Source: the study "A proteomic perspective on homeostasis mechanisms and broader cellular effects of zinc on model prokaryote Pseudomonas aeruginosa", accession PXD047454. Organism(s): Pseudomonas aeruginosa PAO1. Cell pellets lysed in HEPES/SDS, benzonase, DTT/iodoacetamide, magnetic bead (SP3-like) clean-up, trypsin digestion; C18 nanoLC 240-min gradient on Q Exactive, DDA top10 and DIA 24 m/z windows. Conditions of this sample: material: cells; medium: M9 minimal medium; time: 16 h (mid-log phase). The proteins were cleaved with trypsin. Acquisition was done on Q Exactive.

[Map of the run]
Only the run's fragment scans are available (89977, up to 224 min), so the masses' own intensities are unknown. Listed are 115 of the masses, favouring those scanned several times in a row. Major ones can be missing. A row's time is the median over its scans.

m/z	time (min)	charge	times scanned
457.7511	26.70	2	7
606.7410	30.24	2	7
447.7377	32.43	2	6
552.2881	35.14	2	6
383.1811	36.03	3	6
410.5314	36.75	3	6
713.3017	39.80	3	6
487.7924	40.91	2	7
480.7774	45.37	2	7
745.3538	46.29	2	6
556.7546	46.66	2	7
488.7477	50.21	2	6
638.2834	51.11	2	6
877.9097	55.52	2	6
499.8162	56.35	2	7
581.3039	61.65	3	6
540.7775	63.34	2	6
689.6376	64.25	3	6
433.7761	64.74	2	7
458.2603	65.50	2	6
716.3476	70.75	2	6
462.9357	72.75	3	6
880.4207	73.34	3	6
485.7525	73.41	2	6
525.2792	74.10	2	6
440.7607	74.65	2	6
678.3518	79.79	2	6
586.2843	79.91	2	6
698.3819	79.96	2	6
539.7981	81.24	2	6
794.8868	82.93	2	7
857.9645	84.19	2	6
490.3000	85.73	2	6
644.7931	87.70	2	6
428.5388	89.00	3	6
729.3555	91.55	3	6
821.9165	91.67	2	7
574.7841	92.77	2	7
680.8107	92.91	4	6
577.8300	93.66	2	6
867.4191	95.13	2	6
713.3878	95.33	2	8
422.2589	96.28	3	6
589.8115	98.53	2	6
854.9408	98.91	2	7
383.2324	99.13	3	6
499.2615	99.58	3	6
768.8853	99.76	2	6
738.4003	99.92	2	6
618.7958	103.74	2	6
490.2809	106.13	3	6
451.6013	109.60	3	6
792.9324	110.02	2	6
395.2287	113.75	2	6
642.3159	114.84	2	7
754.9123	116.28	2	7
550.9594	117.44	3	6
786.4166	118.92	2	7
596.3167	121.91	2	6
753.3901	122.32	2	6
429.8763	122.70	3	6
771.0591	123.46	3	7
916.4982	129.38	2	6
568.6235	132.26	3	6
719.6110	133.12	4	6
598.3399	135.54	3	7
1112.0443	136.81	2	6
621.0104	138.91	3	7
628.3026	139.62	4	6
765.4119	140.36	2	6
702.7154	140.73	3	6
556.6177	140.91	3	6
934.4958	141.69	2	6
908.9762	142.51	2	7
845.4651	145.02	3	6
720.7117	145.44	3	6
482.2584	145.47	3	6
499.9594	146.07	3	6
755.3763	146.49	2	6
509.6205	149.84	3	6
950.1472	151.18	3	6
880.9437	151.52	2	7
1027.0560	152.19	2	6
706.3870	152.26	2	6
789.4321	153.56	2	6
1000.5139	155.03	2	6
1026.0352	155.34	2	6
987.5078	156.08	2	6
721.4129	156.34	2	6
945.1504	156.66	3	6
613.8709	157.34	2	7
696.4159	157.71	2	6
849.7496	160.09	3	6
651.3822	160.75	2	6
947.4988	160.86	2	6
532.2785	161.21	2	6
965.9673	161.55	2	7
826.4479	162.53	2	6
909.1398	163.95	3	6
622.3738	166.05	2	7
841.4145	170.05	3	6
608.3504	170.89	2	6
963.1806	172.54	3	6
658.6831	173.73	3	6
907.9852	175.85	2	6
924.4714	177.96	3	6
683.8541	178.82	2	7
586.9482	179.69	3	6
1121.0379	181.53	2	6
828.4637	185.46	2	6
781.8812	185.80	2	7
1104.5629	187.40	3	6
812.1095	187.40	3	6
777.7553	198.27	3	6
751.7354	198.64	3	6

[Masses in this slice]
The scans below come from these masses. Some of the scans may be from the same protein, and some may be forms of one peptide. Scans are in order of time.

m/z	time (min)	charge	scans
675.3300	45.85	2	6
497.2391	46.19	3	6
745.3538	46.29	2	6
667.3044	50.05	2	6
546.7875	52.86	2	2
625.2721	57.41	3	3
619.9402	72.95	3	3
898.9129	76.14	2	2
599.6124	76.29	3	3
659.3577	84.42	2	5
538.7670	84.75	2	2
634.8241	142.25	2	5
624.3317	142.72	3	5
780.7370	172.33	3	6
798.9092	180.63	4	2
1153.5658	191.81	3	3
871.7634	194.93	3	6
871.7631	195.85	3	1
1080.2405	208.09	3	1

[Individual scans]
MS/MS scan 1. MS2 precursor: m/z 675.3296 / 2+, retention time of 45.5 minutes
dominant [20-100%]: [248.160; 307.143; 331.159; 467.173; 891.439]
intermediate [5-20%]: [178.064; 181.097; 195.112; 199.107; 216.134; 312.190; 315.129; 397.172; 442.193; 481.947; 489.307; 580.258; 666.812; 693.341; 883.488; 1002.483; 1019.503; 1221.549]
Peptide call: KSDQPTLIC(cam)C(cam)K
Confidence in the match: 99%
Other contenders: none
Annotated peaks: 199.107: b2-NH3, 216.134: b2, 307.143: y2, 312.190: internal PTL, 331.159: b3, 442.193: b4-NH3, 467.173: y3, 580.258: y4, 666.812: p-NH3++, 693.341: y5, 883.488: b8, 891.439: y7, 1019.503: y8, 1221.549: y10

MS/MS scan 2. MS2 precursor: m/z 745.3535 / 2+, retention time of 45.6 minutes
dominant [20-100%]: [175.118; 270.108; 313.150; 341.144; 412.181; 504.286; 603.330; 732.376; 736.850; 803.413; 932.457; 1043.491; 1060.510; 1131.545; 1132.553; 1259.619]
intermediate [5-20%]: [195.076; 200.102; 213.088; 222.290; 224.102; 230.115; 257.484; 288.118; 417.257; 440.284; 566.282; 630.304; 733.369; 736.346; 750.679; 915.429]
Peptide call: ETGAAQEAEWNKR
Confidence in the match: 99%
Other contenders: none
Annotated peaks: 175.118: y1, 200.102: internal AQ, 213.088: b2-H2O, 230.115: internal TGA, 270.108: b3-H2O, 288.118: b3, 341.144: b4-H2O, 412.181: b5-H2O, 417.257: y3, 566.282: y9++, 603.330: y4, 630.304: y11++, 732.376: y5, 736.346: p-H2O++, 736.850: p-NH3++, 803.413: y6, 915.429: y7-NH3, 932.457: y7, 1043.491: y8-NH3, 1060.510: y8, 1131.545: y9, 1132.553: y9 isotope, 1259.619: y11

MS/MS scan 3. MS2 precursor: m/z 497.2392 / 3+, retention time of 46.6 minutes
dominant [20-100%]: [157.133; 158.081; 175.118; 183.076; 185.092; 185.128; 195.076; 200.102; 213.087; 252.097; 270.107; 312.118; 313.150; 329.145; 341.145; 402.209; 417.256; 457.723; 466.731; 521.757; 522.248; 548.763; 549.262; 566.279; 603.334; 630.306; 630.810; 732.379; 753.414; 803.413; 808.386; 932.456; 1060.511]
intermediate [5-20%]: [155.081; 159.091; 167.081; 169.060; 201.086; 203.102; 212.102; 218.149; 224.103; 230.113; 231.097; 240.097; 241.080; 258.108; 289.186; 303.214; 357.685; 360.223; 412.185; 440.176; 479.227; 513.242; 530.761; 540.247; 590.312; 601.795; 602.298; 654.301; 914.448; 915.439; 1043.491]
The same neutral mass as scan 2, in a different charge state. Recurring here: scan 2's y3, y4, y5, y6, y7, y8, y9++ and y11++.
Peptide call: ETGAAQEAEWNKR
Confidence in the match: 99%
Other contenders: none
Annotated peaks: 159.091: immonium W, 175.118: y1, 183.076: internal EA-H2O, 200.102: internal AQ, 201.086: internal EA, 203.102: a2, 212.102: internal TGA-H2O, 213.087: b2-H2O, 230.113: internal TGA, 231.097: b2, 240.097: internal QE-H2O, 258.108: internal QE, 270.107: b3-H2O, 303.214: y2, 329.145: internal AQE, 341.145: b4-H2O, 357.685: y5-H2O++, 402.209: y6++, 412.185: b5-H2O, 417.256: y3, 457.723: y7-H2O++, 466.731: y7++, 521.757: y8-H2O++, 522.248: y8-NH3++, 530.761: y8++, 566.279: y9++, 601.795: y10++, 603.334: y4, 630.306: y11++, 630.810: y11++ isotope, 732.379: y5, 803.413: y6, 914.448: y7-H2O, 915.439: y7-NH3, 932.456: y7, 1043.491: y8-NH3, 1060.511: y8

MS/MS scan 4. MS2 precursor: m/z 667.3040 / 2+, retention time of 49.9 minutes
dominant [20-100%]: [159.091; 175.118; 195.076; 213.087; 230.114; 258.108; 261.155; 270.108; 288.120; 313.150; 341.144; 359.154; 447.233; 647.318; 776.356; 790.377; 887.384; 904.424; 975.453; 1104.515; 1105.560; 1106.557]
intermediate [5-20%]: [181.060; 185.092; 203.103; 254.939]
Compared with scan 2, the neutral mass is about 156.10 Da lighter. Recurring here: that scan's b3. Shifted by that mass: that scan's y3 to 261.155 (y2 here), y4 to 447.233 (y3 here), y6 to 647.318 (y5 here), y7 to 776.356 (y6 here), y8 to 904.424 (y7 here).
Peptide call: ETGAAQEAEWNK
Confidence in the match: 99%
Other contenders: none
Annotated peaks: 159.091: immonium W, 203.103: a2, 213.087: b2-H2O, 230.114: internal TGA, 258.108: internal QE, 261.155: y2, 270.108: b3-H2O, 288.120: b3, 341.144: b4-H2O, 359.154: b4, 447.233: y3, 647.318: y5, 776.356: y6, 887.384: b9, 904.424: y7, 975.453: y8

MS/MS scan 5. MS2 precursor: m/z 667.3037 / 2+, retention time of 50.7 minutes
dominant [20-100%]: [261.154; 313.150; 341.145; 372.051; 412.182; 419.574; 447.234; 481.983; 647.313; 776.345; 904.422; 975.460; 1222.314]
Same precursor as scan 4. Recurring here: scan 4's y2, y3, y5, y6, y7 and y8.
Peptide call: ETGAAQEAEWNK
Confidence in the match: 99%
Other contenders: none
Annotated peaks: 261.154: y2, 341.145: b4-H2O, 412.182: b5-H2O, 447.234: y3, 647.313: y5, 776.345: y6, 904.422: y7, 975.460: y8

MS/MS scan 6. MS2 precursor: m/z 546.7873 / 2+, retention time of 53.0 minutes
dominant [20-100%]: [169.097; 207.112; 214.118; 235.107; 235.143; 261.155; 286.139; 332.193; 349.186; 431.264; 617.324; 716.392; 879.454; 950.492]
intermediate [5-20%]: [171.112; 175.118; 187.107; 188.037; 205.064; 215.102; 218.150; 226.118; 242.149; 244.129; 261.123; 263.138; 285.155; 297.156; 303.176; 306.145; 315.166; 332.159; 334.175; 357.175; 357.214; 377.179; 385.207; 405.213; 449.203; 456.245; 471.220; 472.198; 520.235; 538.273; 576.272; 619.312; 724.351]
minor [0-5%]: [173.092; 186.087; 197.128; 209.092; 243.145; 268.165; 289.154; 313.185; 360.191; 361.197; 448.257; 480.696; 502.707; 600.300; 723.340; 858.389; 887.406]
Peptide call: AAAYVADVANK
Confidence in the match: 99%
Other contenders: none
Annotated peaks: 171.112: internal VA, 186.087: internal AN, 187.107: internal DV-CO, 207.112: internal AY-CO, 214.118: b3, 215.102: internal DV, 235.107: internal AY, 235.143: internal YV-CO, 243.145: y2-H2O, 244.129: y2-NH3, 261.155: y2, 263.138: internal YV, 285.155: internal VAN, 286.139: internal VAD, 306.145: internal AAY, 315.166: y3-NH3, 332.193: y3, 334.175: internal AYV, 349.186: a4, 357.175: internal ADVA, 377.179: b4, 385.207: internal VADV, 405.213: internal AAYV, 431.264: y4, 449.203: internal YVAD, 538.273: p-NH3++, 600.300: y6-NH3, 617.324: y6, 716.392: y7, 879.454: y8, 950.492: y9

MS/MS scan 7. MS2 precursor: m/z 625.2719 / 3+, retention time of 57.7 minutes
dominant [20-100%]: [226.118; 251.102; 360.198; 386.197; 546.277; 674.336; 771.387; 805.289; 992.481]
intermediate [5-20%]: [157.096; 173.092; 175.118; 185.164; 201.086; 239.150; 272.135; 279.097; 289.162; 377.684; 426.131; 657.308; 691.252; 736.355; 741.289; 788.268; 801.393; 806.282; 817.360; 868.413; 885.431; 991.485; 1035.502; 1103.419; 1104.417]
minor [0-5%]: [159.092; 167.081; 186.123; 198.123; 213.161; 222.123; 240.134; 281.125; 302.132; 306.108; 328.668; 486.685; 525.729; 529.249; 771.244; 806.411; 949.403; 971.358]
Peptide call: DYM(ox)QHNPSNPQWANR
Confidence in the match: 99%
Other contenders: none
Annotated peaks: 159.092: immonium W, 175.118: y1, 198.123: internal PQ-CO, 226.118: internal PQ, 251.102: a2, 272.135: y2-NH3, 279.097: b2, 289.162: y2, 360.198: y3, 377.684: y6-NH3++, 386.197: y6++, 426.131: b3, 529.249: y4-NH3, 546.277: y4, 657.308: y5-NH3, 674.336: y5, 691.252: b5, 741.289: b6-CH4SO, 771.387: y6, 788.268: b6-NH3, 805.289: b6, 885.431: y7, 971.358: b8-H2O, 1103.419: b9, 1104.417: b9 isotope

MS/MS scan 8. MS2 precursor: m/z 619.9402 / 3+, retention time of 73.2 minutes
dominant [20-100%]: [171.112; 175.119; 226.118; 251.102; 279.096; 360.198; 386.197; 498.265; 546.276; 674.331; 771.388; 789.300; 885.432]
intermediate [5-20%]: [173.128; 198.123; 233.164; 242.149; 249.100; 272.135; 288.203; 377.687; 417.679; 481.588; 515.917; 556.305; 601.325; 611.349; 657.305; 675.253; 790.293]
Against scan 7, the neutral mass is about 16.00 Da lighter. The peaks in common include scan 7's b2, y1, y3, y4, y5, y6, y6++ and y7. Moved by the same mass: that scan's b5 to 675.253, b6 to 789.300.
Peptide call: DYMQHNPSNPQWANR
Confidence in the match: 99%
Other contenders: none
Annotated peaks: 175.119: y1, 198.123: internal PQ-CO, 226.118: internal PQ, 251.102: a2, 272.135: y2-NH3, 279.096: b2, 360.198: y3, 377.687: y6-NH3++, 386.197: y6++, 546.276: y4, 657.305: y5-NH3, 674.331: y5, 675.253: b5, 771.388: y6, 789.300: b6, 885.432: y7

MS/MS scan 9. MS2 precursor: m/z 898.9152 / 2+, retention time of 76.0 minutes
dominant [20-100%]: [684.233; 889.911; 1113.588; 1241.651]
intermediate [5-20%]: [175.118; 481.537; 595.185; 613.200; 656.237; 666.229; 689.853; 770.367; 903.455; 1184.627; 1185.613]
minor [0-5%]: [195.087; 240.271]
Peptide call: EEC(cam)HGAPLGADEIAATR
Confidence in the match: 90%
Other contenders: none
Annotated peaks: 175.118: y1, 195.087: internal HG, 595.185: b5-H2O, 613.200: b5, 666.229: b6-H2O, 684.233: b6, 689.853: y14++, 889.911: p-H2O++, 903.455: y9, 1113.588: y11, 1184.627: y12, 1241.651: y13

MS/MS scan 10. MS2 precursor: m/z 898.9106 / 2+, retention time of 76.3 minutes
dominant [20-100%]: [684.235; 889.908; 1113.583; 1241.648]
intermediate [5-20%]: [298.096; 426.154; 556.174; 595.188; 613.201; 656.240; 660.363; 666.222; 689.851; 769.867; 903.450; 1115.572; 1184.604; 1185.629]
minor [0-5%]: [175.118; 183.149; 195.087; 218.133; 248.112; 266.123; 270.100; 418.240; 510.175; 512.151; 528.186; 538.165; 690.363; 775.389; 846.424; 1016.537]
The same precursor as scan 9 and at about the same time. The peaks in common include that scan's b5, b6, y1, y9, y11, y12, y13 and y14++.
Peptide call: EEC(cam)HGAPLGADEIAATR
Confidence in the match: 99%
Other contenders: none
Annotated peaks: 175.118: y1, 195.087: internal HG, 266.123: internal HGA, 270.100: internal C(cam)H-CO, 298.096: internal C(cam)H, 418.240: y4, 426.154: internal C(cam)HGA, 528.186: a4, 538.165: b4-H2O, 556.174: b4, 595.188: b5-H2O, 613.201: b5, 656.240: a6, 660.363: y6, 666.222: b6-H2O, 684.235: b6, 689.851: y14++, 769.867: y15++, 775.389: y7, 846.424: y8, 889.908: p-H2O++, 903.450: y9, 1016.537: y10, 1113.583: y11, 1184.604: y12, 1241.648: y13

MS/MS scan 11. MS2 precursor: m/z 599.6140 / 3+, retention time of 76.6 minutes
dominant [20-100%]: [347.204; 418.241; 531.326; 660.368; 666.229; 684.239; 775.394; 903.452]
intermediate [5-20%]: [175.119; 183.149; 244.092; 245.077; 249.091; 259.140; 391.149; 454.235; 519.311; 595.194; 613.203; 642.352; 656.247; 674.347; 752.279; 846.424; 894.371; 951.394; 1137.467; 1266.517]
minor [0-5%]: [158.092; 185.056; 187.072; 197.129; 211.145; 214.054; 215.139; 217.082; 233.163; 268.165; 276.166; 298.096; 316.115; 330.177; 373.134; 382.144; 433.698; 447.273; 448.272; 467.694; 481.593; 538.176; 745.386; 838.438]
Same neutral mass as scan 9, at another charge. Recurring here: that scan's b5, b6, y1 and y9.
Peptide call: EEC(cam)HGAPLGADEIAATR
Confidence in the match: 99%
Other contenders: none
Annotated peaks: 158.092: y1-NH3, 175.119: y1, 183.149: internal PL-CO, 187.072: internal AD, 211.145: internal PL, 217.082: internal DE-CO, 244.092: internal GAD, 245.077: internal DE, 259.140: y2-NH3, 268.165: internal PLG, 276.166: y2, 298.096: b5-H2O++, 316.115: internal ADE, 330.177: y3-NH3, 347.204: y3, 373.134: internal GADE, 382.144: b7-H2O++, 391.149: b7++, 418.241: y4, 531.326: y5, 538.176: b4-H2O, 595.194: b5-H2O, 613.203: b5, 642.352: y6-H2O, 656.247: a6, 660.368: y6, 666.229: b6-H2O, 684.239: b6, 775.394: y7, 846.424: y8, 894.371: b8, 903.452: y9, 951.394: b9, 1137.467: b11, 1266.517: b12

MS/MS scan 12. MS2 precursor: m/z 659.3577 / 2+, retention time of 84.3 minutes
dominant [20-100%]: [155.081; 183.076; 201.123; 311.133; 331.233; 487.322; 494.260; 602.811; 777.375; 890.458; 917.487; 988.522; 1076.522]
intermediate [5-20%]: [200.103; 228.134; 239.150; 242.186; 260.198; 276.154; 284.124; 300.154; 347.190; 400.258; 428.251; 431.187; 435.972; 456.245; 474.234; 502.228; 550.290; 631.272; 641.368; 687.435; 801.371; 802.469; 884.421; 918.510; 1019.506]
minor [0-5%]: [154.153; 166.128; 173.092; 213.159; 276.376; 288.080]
Peptide call: LKGELPADFAEK
Confidence in the match: 99%
Other contenders: none
Annotated peaks: 242.186: b2, 276.154: y2, 284.124: internal PAD, 300.154: internal GEL, 347.190: y3, 428.251: b4, 494.260: y4, 502.228: internal PADFA, 602.811: y11++, 631.272: internal PADFAE, 777.375: y7, 890.458: y8, 1019.506: y9, 1076.522: y10
Probably mixed in: EAQADDSIGVALK, 2+, precursor 658.84. Ions: 260.198: y2, 331.233: y3, 487.322: y5, 687.435: y7, 802.469: y8, 917.487: y9, 988.522: y10

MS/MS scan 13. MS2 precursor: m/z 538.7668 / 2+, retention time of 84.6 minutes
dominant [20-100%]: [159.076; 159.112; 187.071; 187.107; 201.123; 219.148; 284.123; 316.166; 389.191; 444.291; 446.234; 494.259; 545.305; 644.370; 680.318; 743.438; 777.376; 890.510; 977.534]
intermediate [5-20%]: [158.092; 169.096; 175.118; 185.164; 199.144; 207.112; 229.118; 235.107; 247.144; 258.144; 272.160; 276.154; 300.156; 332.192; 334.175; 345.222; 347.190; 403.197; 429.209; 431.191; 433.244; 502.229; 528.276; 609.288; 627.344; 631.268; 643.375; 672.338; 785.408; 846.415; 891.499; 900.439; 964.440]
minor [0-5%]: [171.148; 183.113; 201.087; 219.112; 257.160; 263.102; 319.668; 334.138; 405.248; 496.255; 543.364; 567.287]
Against scan 12, this peptide measures about 241.18 Da lighter. The peaks in common include that scan's y2, y3, y4 and y7. Shifted by that mass: that scan's b4 to 187.071 (b2 here).
Peptide call: GELPADFAEK
Confidence in the match: 99%
Other contenders: none
Annotated peaks: 159.076: a2, 187.071: b2, 258.144: y2-H2O, 272.160: a3, 276.154: y2, 284.123: internal PAD, 300.156: b3, 334.138: internal ADF, 347.190: y3, 389.191: y7++, 431.191: internal PADF, 494.259: y4, 502.229: internal PADFA, 609.288: y5, 631.268: internal PADFAE, 680.318: y6, 777.376: y7
Probably mixed in: VSFVVVNGQK, 2+, precursor 538.81. Ions: 187.107: b2, 332.192: y3, 334.175: b3, 433.244: b4, 446.234: y4, 545.305: y5, 644.370: y6, 743.438: y7, 890.510: y8, 977.534: y9

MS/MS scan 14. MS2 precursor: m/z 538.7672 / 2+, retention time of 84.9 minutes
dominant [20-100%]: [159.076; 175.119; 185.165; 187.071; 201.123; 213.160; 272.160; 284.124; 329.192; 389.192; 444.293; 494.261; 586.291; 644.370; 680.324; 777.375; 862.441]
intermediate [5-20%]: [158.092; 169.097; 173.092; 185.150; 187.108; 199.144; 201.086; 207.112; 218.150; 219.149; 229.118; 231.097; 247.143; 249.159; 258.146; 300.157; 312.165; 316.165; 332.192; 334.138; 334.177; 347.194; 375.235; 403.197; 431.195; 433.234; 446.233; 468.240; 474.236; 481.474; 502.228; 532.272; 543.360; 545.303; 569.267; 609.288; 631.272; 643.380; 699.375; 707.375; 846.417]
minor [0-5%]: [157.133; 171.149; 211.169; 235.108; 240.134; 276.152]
Same precursor as scan 13 and at about the same time. Recurring here: that scan's b3, y2, y3, y4, y5, y6, y7 and y7++.
Peptide call: GELPADFAEK
Confidence in the match: 99%
Other contenders: none
Annotated peaks: 159.076: a2, 187.071: b2, 258.146: y2-H2O, 272.160: a3, 276.152: y2, 284.124: internal PAD, 300.157: b3, 334.138: internal ADF, 347.194: y3, 389.192: y7++, 431.195: internal PADF, 468.240: b5, 494.261: y4, 502.228: internal PADFA, 609.288: y5, 631.272: internal PADFAE, 680.324: y6, 777.375: y7
Probably mixed in: VSFVVVNGQK, 2+, precursor 538.81. Ions: 187.108: b2, 332.192: y3, 334.177: b3, 446.233: y4, 545.303: y5, 644.370: y6

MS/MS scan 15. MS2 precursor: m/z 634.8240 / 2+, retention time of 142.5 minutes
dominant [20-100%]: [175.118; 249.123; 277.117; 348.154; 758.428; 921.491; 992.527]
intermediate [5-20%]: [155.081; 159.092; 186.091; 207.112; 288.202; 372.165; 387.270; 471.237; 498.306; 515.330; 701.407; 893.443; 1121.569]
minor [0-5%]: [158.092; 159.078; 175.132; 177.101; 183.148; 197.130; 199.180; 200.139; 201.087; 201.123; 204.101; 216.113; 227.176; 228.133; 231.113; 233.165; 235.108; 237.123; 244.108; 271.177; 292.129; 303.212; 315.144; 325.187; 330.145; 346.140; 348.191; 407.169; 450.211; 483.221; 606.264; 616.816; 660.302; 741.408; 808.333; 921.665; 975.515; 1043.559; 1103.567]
Peptide call: FEAYGWQVIR
Confidence in the match: 99%
Other contenders: none
Annotated peaks: 158.092: y1-NH3, 159.092: immonium W, 175.118: y1, 200.139: internal QV-CO, 201.087: internal EA, 207.112: internal AY-CO, 216.113: internal GW-CO, 228.133: internal QV, 235.108: internal AY, 244.108: internal GW, 249.123: a2, 271.177: y2-NH3, 277.117: b2, 288.202: y2, 292.129: internal AYG, 315.144: internal WQ, 330.145: b3-H2O, 348.154: b3, 372.165: internal GWQ, 387.270: y3, 407.169: internal YGW, 471.237: internal GWQV, 498.306: y4-NH3, 515.330: y4, 701.407: y5, 741.408: y6-NH3, 758.428: y6, 921.491: y7, 992.527: y8, 1103.567: y9-H2O, 1121.569: y9

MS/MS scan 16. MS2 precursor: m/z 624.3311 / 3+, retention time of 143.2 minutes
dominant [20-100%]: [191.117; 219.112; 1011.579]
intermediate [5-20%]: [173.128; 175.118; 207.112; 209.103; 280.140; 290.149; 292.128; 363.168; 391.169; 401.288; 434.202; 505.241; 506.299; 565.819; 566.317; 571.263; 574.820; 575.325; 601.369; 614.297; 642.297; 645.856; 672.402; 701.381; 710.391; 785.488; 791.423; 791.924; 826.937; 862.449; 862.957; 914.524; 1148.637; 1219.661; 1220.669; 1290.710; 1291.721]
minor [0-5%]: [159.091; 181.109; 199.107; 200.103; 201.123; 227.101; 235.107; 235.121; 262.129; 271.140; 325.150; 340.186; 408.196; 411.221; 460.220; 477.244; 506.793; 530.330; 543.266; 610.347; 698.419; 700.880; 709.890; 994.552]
Peptide call: FAAYQAAHPELAAELLR
Confidence in the match: 99%
Other contenders: none
Annotated peaks: 175.118: y1, 181.109: internal AH-CO, 191.117: a2, 199.107: internal PE-CO, 200.103: internal QA, 207.112: internal AY-CO, 209.103: internal AH, 219.112: b2, 227.101: internal PE, 235.107: internal AY, 235.121: internal HP, 271.140: internal QAA, 280.140: internal AAH, 290.149: b3, 292.128: internal YQ, 340.186: internal PEL, 363.168: internal AYQ, 401.288: y3, 408.196: internal QAAH, 411.221: internal PELA, 434.202: internal AAYQ, 477.244: internal HPEL, 506.299: y9++, 530.330: y4, 565.819: y10-H2O++, 566.317: y10-NH3++, 574.820: y10++, 575.325: y10++ isotope, 601.369: y5, 610.347: y11++, 645.856: y12++, 672.402: y6, 700.880: y13-H2O++, 701.381: y13-NH3++, 709.890: y13++, 710.391: y13++ isotope, 785.488: y7, 791.423: y14++, 791.924: y14++ isotope, 826.937: y15++, 862.449: y16++, 862.957: y16++ isotope, 914.524: y8, 994.552: y9-NH3, 1011.579: y9, 1148.637: y10, 1219.661: y11, 1220.669: y11 isotope, 1290.710: y12, 1291.721: y12 isotope

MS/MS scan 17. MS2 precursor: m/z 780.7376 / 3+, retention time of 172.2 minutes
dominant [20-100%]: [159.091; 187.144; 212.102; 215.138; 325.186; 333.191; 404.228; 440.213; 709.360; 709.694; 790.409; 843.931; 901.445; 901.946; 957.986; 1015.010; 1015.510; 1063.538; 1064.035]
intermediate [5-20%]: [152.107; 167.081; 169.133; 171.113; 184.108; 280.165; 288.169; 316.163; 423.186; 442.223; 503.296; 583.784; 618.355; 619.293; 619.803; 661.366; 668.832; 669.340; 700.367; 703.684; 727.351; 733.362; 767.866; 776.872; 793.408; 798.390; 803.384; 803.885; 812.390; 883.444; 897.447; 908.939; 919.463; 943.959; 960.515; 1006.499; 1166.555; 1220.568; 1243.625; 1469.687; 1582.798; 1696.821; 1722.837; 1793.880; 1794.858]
Peptide call: LTPNLDTWRPADAVESAVAWK
Confidence in the match: 99%
Other contenders: none
Annotated peaks: 159.091: immonium W, 171.113: internal AV, 184.108: internal PN-CO, 187.144: a2, 212.102: internal PN, 215.138: b2, 316.163: y2-NH3, 325.186: internal PNL, 333.191: y2, 404.228: y3, 440.213: internal PNLD, 503.296: y4, 661.366: y6, 700.367: y13++, 709.360: y19+++, 709.694: y19+++ isotope, 790.409: y7, 793.408: y14++, 843.931: y15++, 901.445: y16++, 901.946: y16++ isotope, 919.463: b17++, 957.986: y17++, 960.515: y9, 1006.499: y18-NH3++, 1015.010: y18++, 1015.510: y18++ isotope, 1063.538: y19++, 1064.035: y19++ isotope, 1243.625: y12

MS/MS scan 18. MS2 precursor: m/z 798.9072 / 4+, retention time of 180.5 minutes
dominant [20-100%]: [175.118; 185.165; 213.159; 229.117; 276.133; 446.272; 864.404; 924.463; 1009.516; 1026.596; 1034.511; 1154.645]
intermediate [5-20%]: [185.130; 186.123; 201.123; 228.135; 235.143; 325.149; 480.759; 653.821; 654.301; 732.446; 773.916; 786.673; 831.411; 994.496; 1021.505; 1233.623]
Peptide call: VLYVFTHDSIGLGEDGPTHQPIEQLASLR
Confidence in the match: 90%
Other contenders: none
Annotated peaks: 175.118: y1, 185.130: internal LA, 185.165: a2, 201.123: internal SI, 213.159: b2, 228.135: internal GLG, 446.272: y4, 773.916: y14++, 924.463: y17++, 1009.516: y19++, 1026.596: y9, 1154.645: y10

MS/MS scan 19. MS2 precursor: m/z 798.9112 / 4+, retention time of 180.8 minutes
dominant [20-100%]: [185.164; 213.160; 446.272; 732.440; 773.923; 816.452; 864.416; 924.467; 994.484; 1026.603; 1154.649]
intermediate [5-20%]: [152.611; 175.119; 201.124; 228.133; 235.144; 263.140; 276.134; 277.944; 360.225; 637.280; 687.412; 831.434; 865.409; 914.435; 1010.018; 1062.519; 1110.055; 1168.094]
Same precursor as scan 18 and at about the same time. Shared peaks include scan 18's b2, y1, y4, y9, y10, y14++ and y17++.
Peptide call: VLYVFTHDSIGLGEDGPTHQPIEQLASLR
Confidence in the match: 90%
Other contenders: none
Annotated peaks: 175.119: y1, 185.164: a2, 201.124: internal SI, 213.160: b2, 228.133: internal GLG, 235.144: internal YV-CO, 263.140: internal YV, 446.272: y4, 687.412: y6, 773.923: y14++, 816.452: y7, 831.434: y15++, 924.467: y17++, 1026.603: y9, 1062.519: b9, 1154.649: y10

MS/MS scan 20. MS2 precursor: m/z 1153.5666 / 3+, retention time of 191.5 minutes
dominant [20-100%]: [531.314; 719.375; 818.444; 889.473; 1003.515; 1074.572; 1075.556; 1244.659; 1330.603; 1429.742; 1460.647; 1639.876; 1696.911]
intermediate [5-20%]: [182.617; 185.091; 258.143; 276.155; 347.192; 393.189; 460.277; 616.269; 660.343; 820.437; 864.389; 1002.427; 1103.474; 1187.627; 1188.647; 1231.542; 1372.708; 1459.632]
Peptide call: TPGHPEYGYTAGVETTTGPLGQGIANAVGMALAEK
Confidence in the match: 99%
Other contenders: none
Annotated peaks: 258.143: y2-H2O, 276.155: y2, 347.192: y3, 393.189: b4, 460.277: y4, 531.314: y5, 616.269: b12++, 719.375: y7, 818.444: y8, 820.437: y17++, 889.473: y9, 1002.427: b9, 1003.515: y10, 1074.572: y11, 1103.474: b10, 1187.627: y12, 1231.542: b12, 1244.659: y13, 1330.603: b13, 1372.708: y14, 1429.742: y15, 1459.632: b14, 1460.647: b14 isotope, 1639.876: y17, 1696.911: y18

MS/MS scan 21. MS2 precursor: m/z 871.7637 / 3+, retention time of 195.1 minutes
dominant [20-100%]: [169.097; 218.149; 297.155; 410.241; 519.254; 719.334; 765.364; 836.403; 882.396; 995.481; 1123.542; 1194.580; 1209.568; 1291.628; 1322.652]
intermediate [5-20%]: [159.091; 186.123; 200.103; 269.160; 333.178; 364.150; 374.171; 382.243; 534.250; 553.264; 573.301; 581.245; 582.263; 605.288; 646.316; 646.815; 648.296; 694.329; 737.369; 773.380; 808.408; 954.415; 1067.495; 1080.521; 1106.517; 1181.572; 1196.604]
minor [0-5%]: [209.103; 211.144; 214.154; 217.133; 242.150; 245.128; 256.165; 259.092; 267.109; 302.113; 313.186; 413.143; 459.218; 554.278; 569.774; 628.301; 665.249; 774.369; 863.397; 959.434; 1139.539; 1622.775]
Peptide call: AALGWEHAPFEIPAQIYAEWDAK
Confidence in the match: 99%
Other contenders: none
Annotated peaks: 159.091: immonium W, 169.097: internal AP, 200.103: internal AQ, 209.103: internal HA, 211.144: internal IP, 214.154: internal QI-CO, 217.133: internal PF-CO, 218.149: y2, 242.150: internal QI, 245.128: internal PF, 256.165: b3, 267.109: internal EH, 297.155: internal PAQ, 302.113: internal WD, 313.186: b4, 333.178: y3, 364.150: internal YAE, 374.171: internal PFE, 410.241: internal IPAQ, 519.254: y4, 553.264: y9-H2O++, 573.301: internal PAQIY, 605.288: b11++, 628.301: b6, 646.316: y11++, 646.815: y11++ isotope, 648.296: y5, 719.334: y6, 737.369: a7, 765.364: b7, 808.408: a8, 836.403: b8, 882.396: y7, 995.481: y8, 1080.521: b10, 1106.517: y9-NH3, 1123.542: y9, 1181.572: a11, 1194.580: y10, 1209.568: b11, 1291.628: y11, 1322.652: b12

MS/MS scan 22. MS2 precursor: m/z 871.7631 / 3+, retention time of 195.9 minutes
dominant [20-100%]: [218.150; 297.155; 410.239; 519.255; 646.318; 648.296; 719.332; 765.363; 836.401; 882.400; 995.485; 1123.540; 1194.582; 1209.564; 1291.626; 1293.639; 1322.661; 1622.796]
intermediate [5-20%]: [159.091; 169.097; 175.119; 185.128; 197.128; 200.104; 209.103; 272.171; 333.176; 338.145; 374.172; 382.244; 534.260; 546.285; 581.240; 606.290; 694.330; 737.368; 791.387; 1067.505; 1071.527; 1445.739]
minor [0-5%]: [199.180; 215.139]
The same precursor as scan 21. Shared peaks include scan 21's y5, y6, y7, y8, y9, y10, y11 and y11++.
Peptide call: AALGWEHAPFEIPAQIYAEWDAK
Confidence in the match: 99%
Other contenders: none
Annotated peaks: 159.091: immonium W, 169.097: internal AP, 185.128: internal AL, 200.104: internal AQ, 209.103: internal HA, 218.150: y2, 297.155: internal PAQ, 333.176: y3, 338.145: internal EHA, 374.172: internal PFE, 410.239: internal IPAQ, 519.255: y4, 646.318: y11++, 648.296: y5, 719.332: y6, 737.368: a7, 765.363: b7, 836.401: b8, 882.400: y7, 995.485: y8, 1123.540: y9, 1194.582: y10, 1209.564: b11, 1291.626: y11, 1322.661: b12

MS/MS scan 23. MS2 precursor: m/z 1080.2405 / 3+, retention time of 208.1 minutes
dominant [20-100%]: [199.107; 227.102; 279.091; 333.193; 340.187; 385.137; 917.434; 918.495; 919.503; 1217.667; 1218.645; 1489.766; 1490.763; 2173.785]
Peptide call: ASQNALNAFGPLLPELLGGSADLAGSNLTLWK
Confidence in the match: 60%
Other contenders: none
Annotated peaks: 333.193: y2, 340.187: internal LPE, 917.434: b9, 918.495: y8, 919.503: y8 isotope, 1217.667: y11, 1489.766: y15, 1490.763: y15 isotope

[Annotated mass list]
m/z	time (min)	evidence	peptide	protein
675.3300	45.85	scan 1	KSDQPTLIC(cam)C(cam)K	tktA
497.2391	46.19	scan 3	ETGAAQEAEWNKR	tktA
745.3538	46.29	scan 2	ETGAAQEAEWNKR	tktA
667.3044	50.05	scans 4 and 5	ETGAAQEAEWNK	tktA
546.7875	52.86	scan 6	AAAYVADVANK	tktA
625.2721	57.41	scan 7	DYM(ox)QHNPSNPQWANR	tktA
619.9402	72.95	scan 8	DYMQHNPSNPQWANR	tktA
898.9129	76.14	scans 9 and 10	EEC(cam)HGAPLGADEIAATR	tktA
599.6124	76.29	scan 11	EEC(cam)HGAPLGADEIAATR	tktA
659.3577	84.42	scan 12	LKGELPADFAEK	tktA
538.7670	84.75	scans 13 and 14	GELPADFAEK	tktA
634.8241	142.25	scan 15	FEAYGWQVIR	tktA
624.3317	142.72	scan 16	FAAYQAAHPELAAELLR	tktA
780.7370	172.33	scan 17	LTPNLDTWRPADAVESAVAWK	tktA
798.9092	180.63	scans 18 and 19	VLYVFTHDSIGLGEDGPTHQPIEQLASLR	tktA
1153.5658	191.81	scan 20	TPGHPEYGYTAGVETTTGPLGQGIANAVGMALAEK	tktA
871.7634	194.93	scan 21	AALGWEHAPFEIPAQIYAEWDAK	tktA
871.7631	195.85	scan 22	AALGWEHAPFEIPAQIYAEWDAK	tktA
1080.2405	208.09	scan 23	ASQNALNAFGPLLPELLGGSADLAGSNLTLWK (uncertain)	tktA, if the peptide is right

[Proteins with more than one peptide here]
- Scans 1, 2, 3, 4, 5, 6, 7, 8, 9, 10, 11, 12, 13, 14, 15, 16, 17, 18, 19, 20, 21 and 22: 14 peptides of Transketolase (tktA, Q9I5Y8). These scans cover residues 43-57, 97-131, 205-214, 233-243, 257-326, 328-350 and 455-504 of its 665 residues. Scan 23 may belong here too.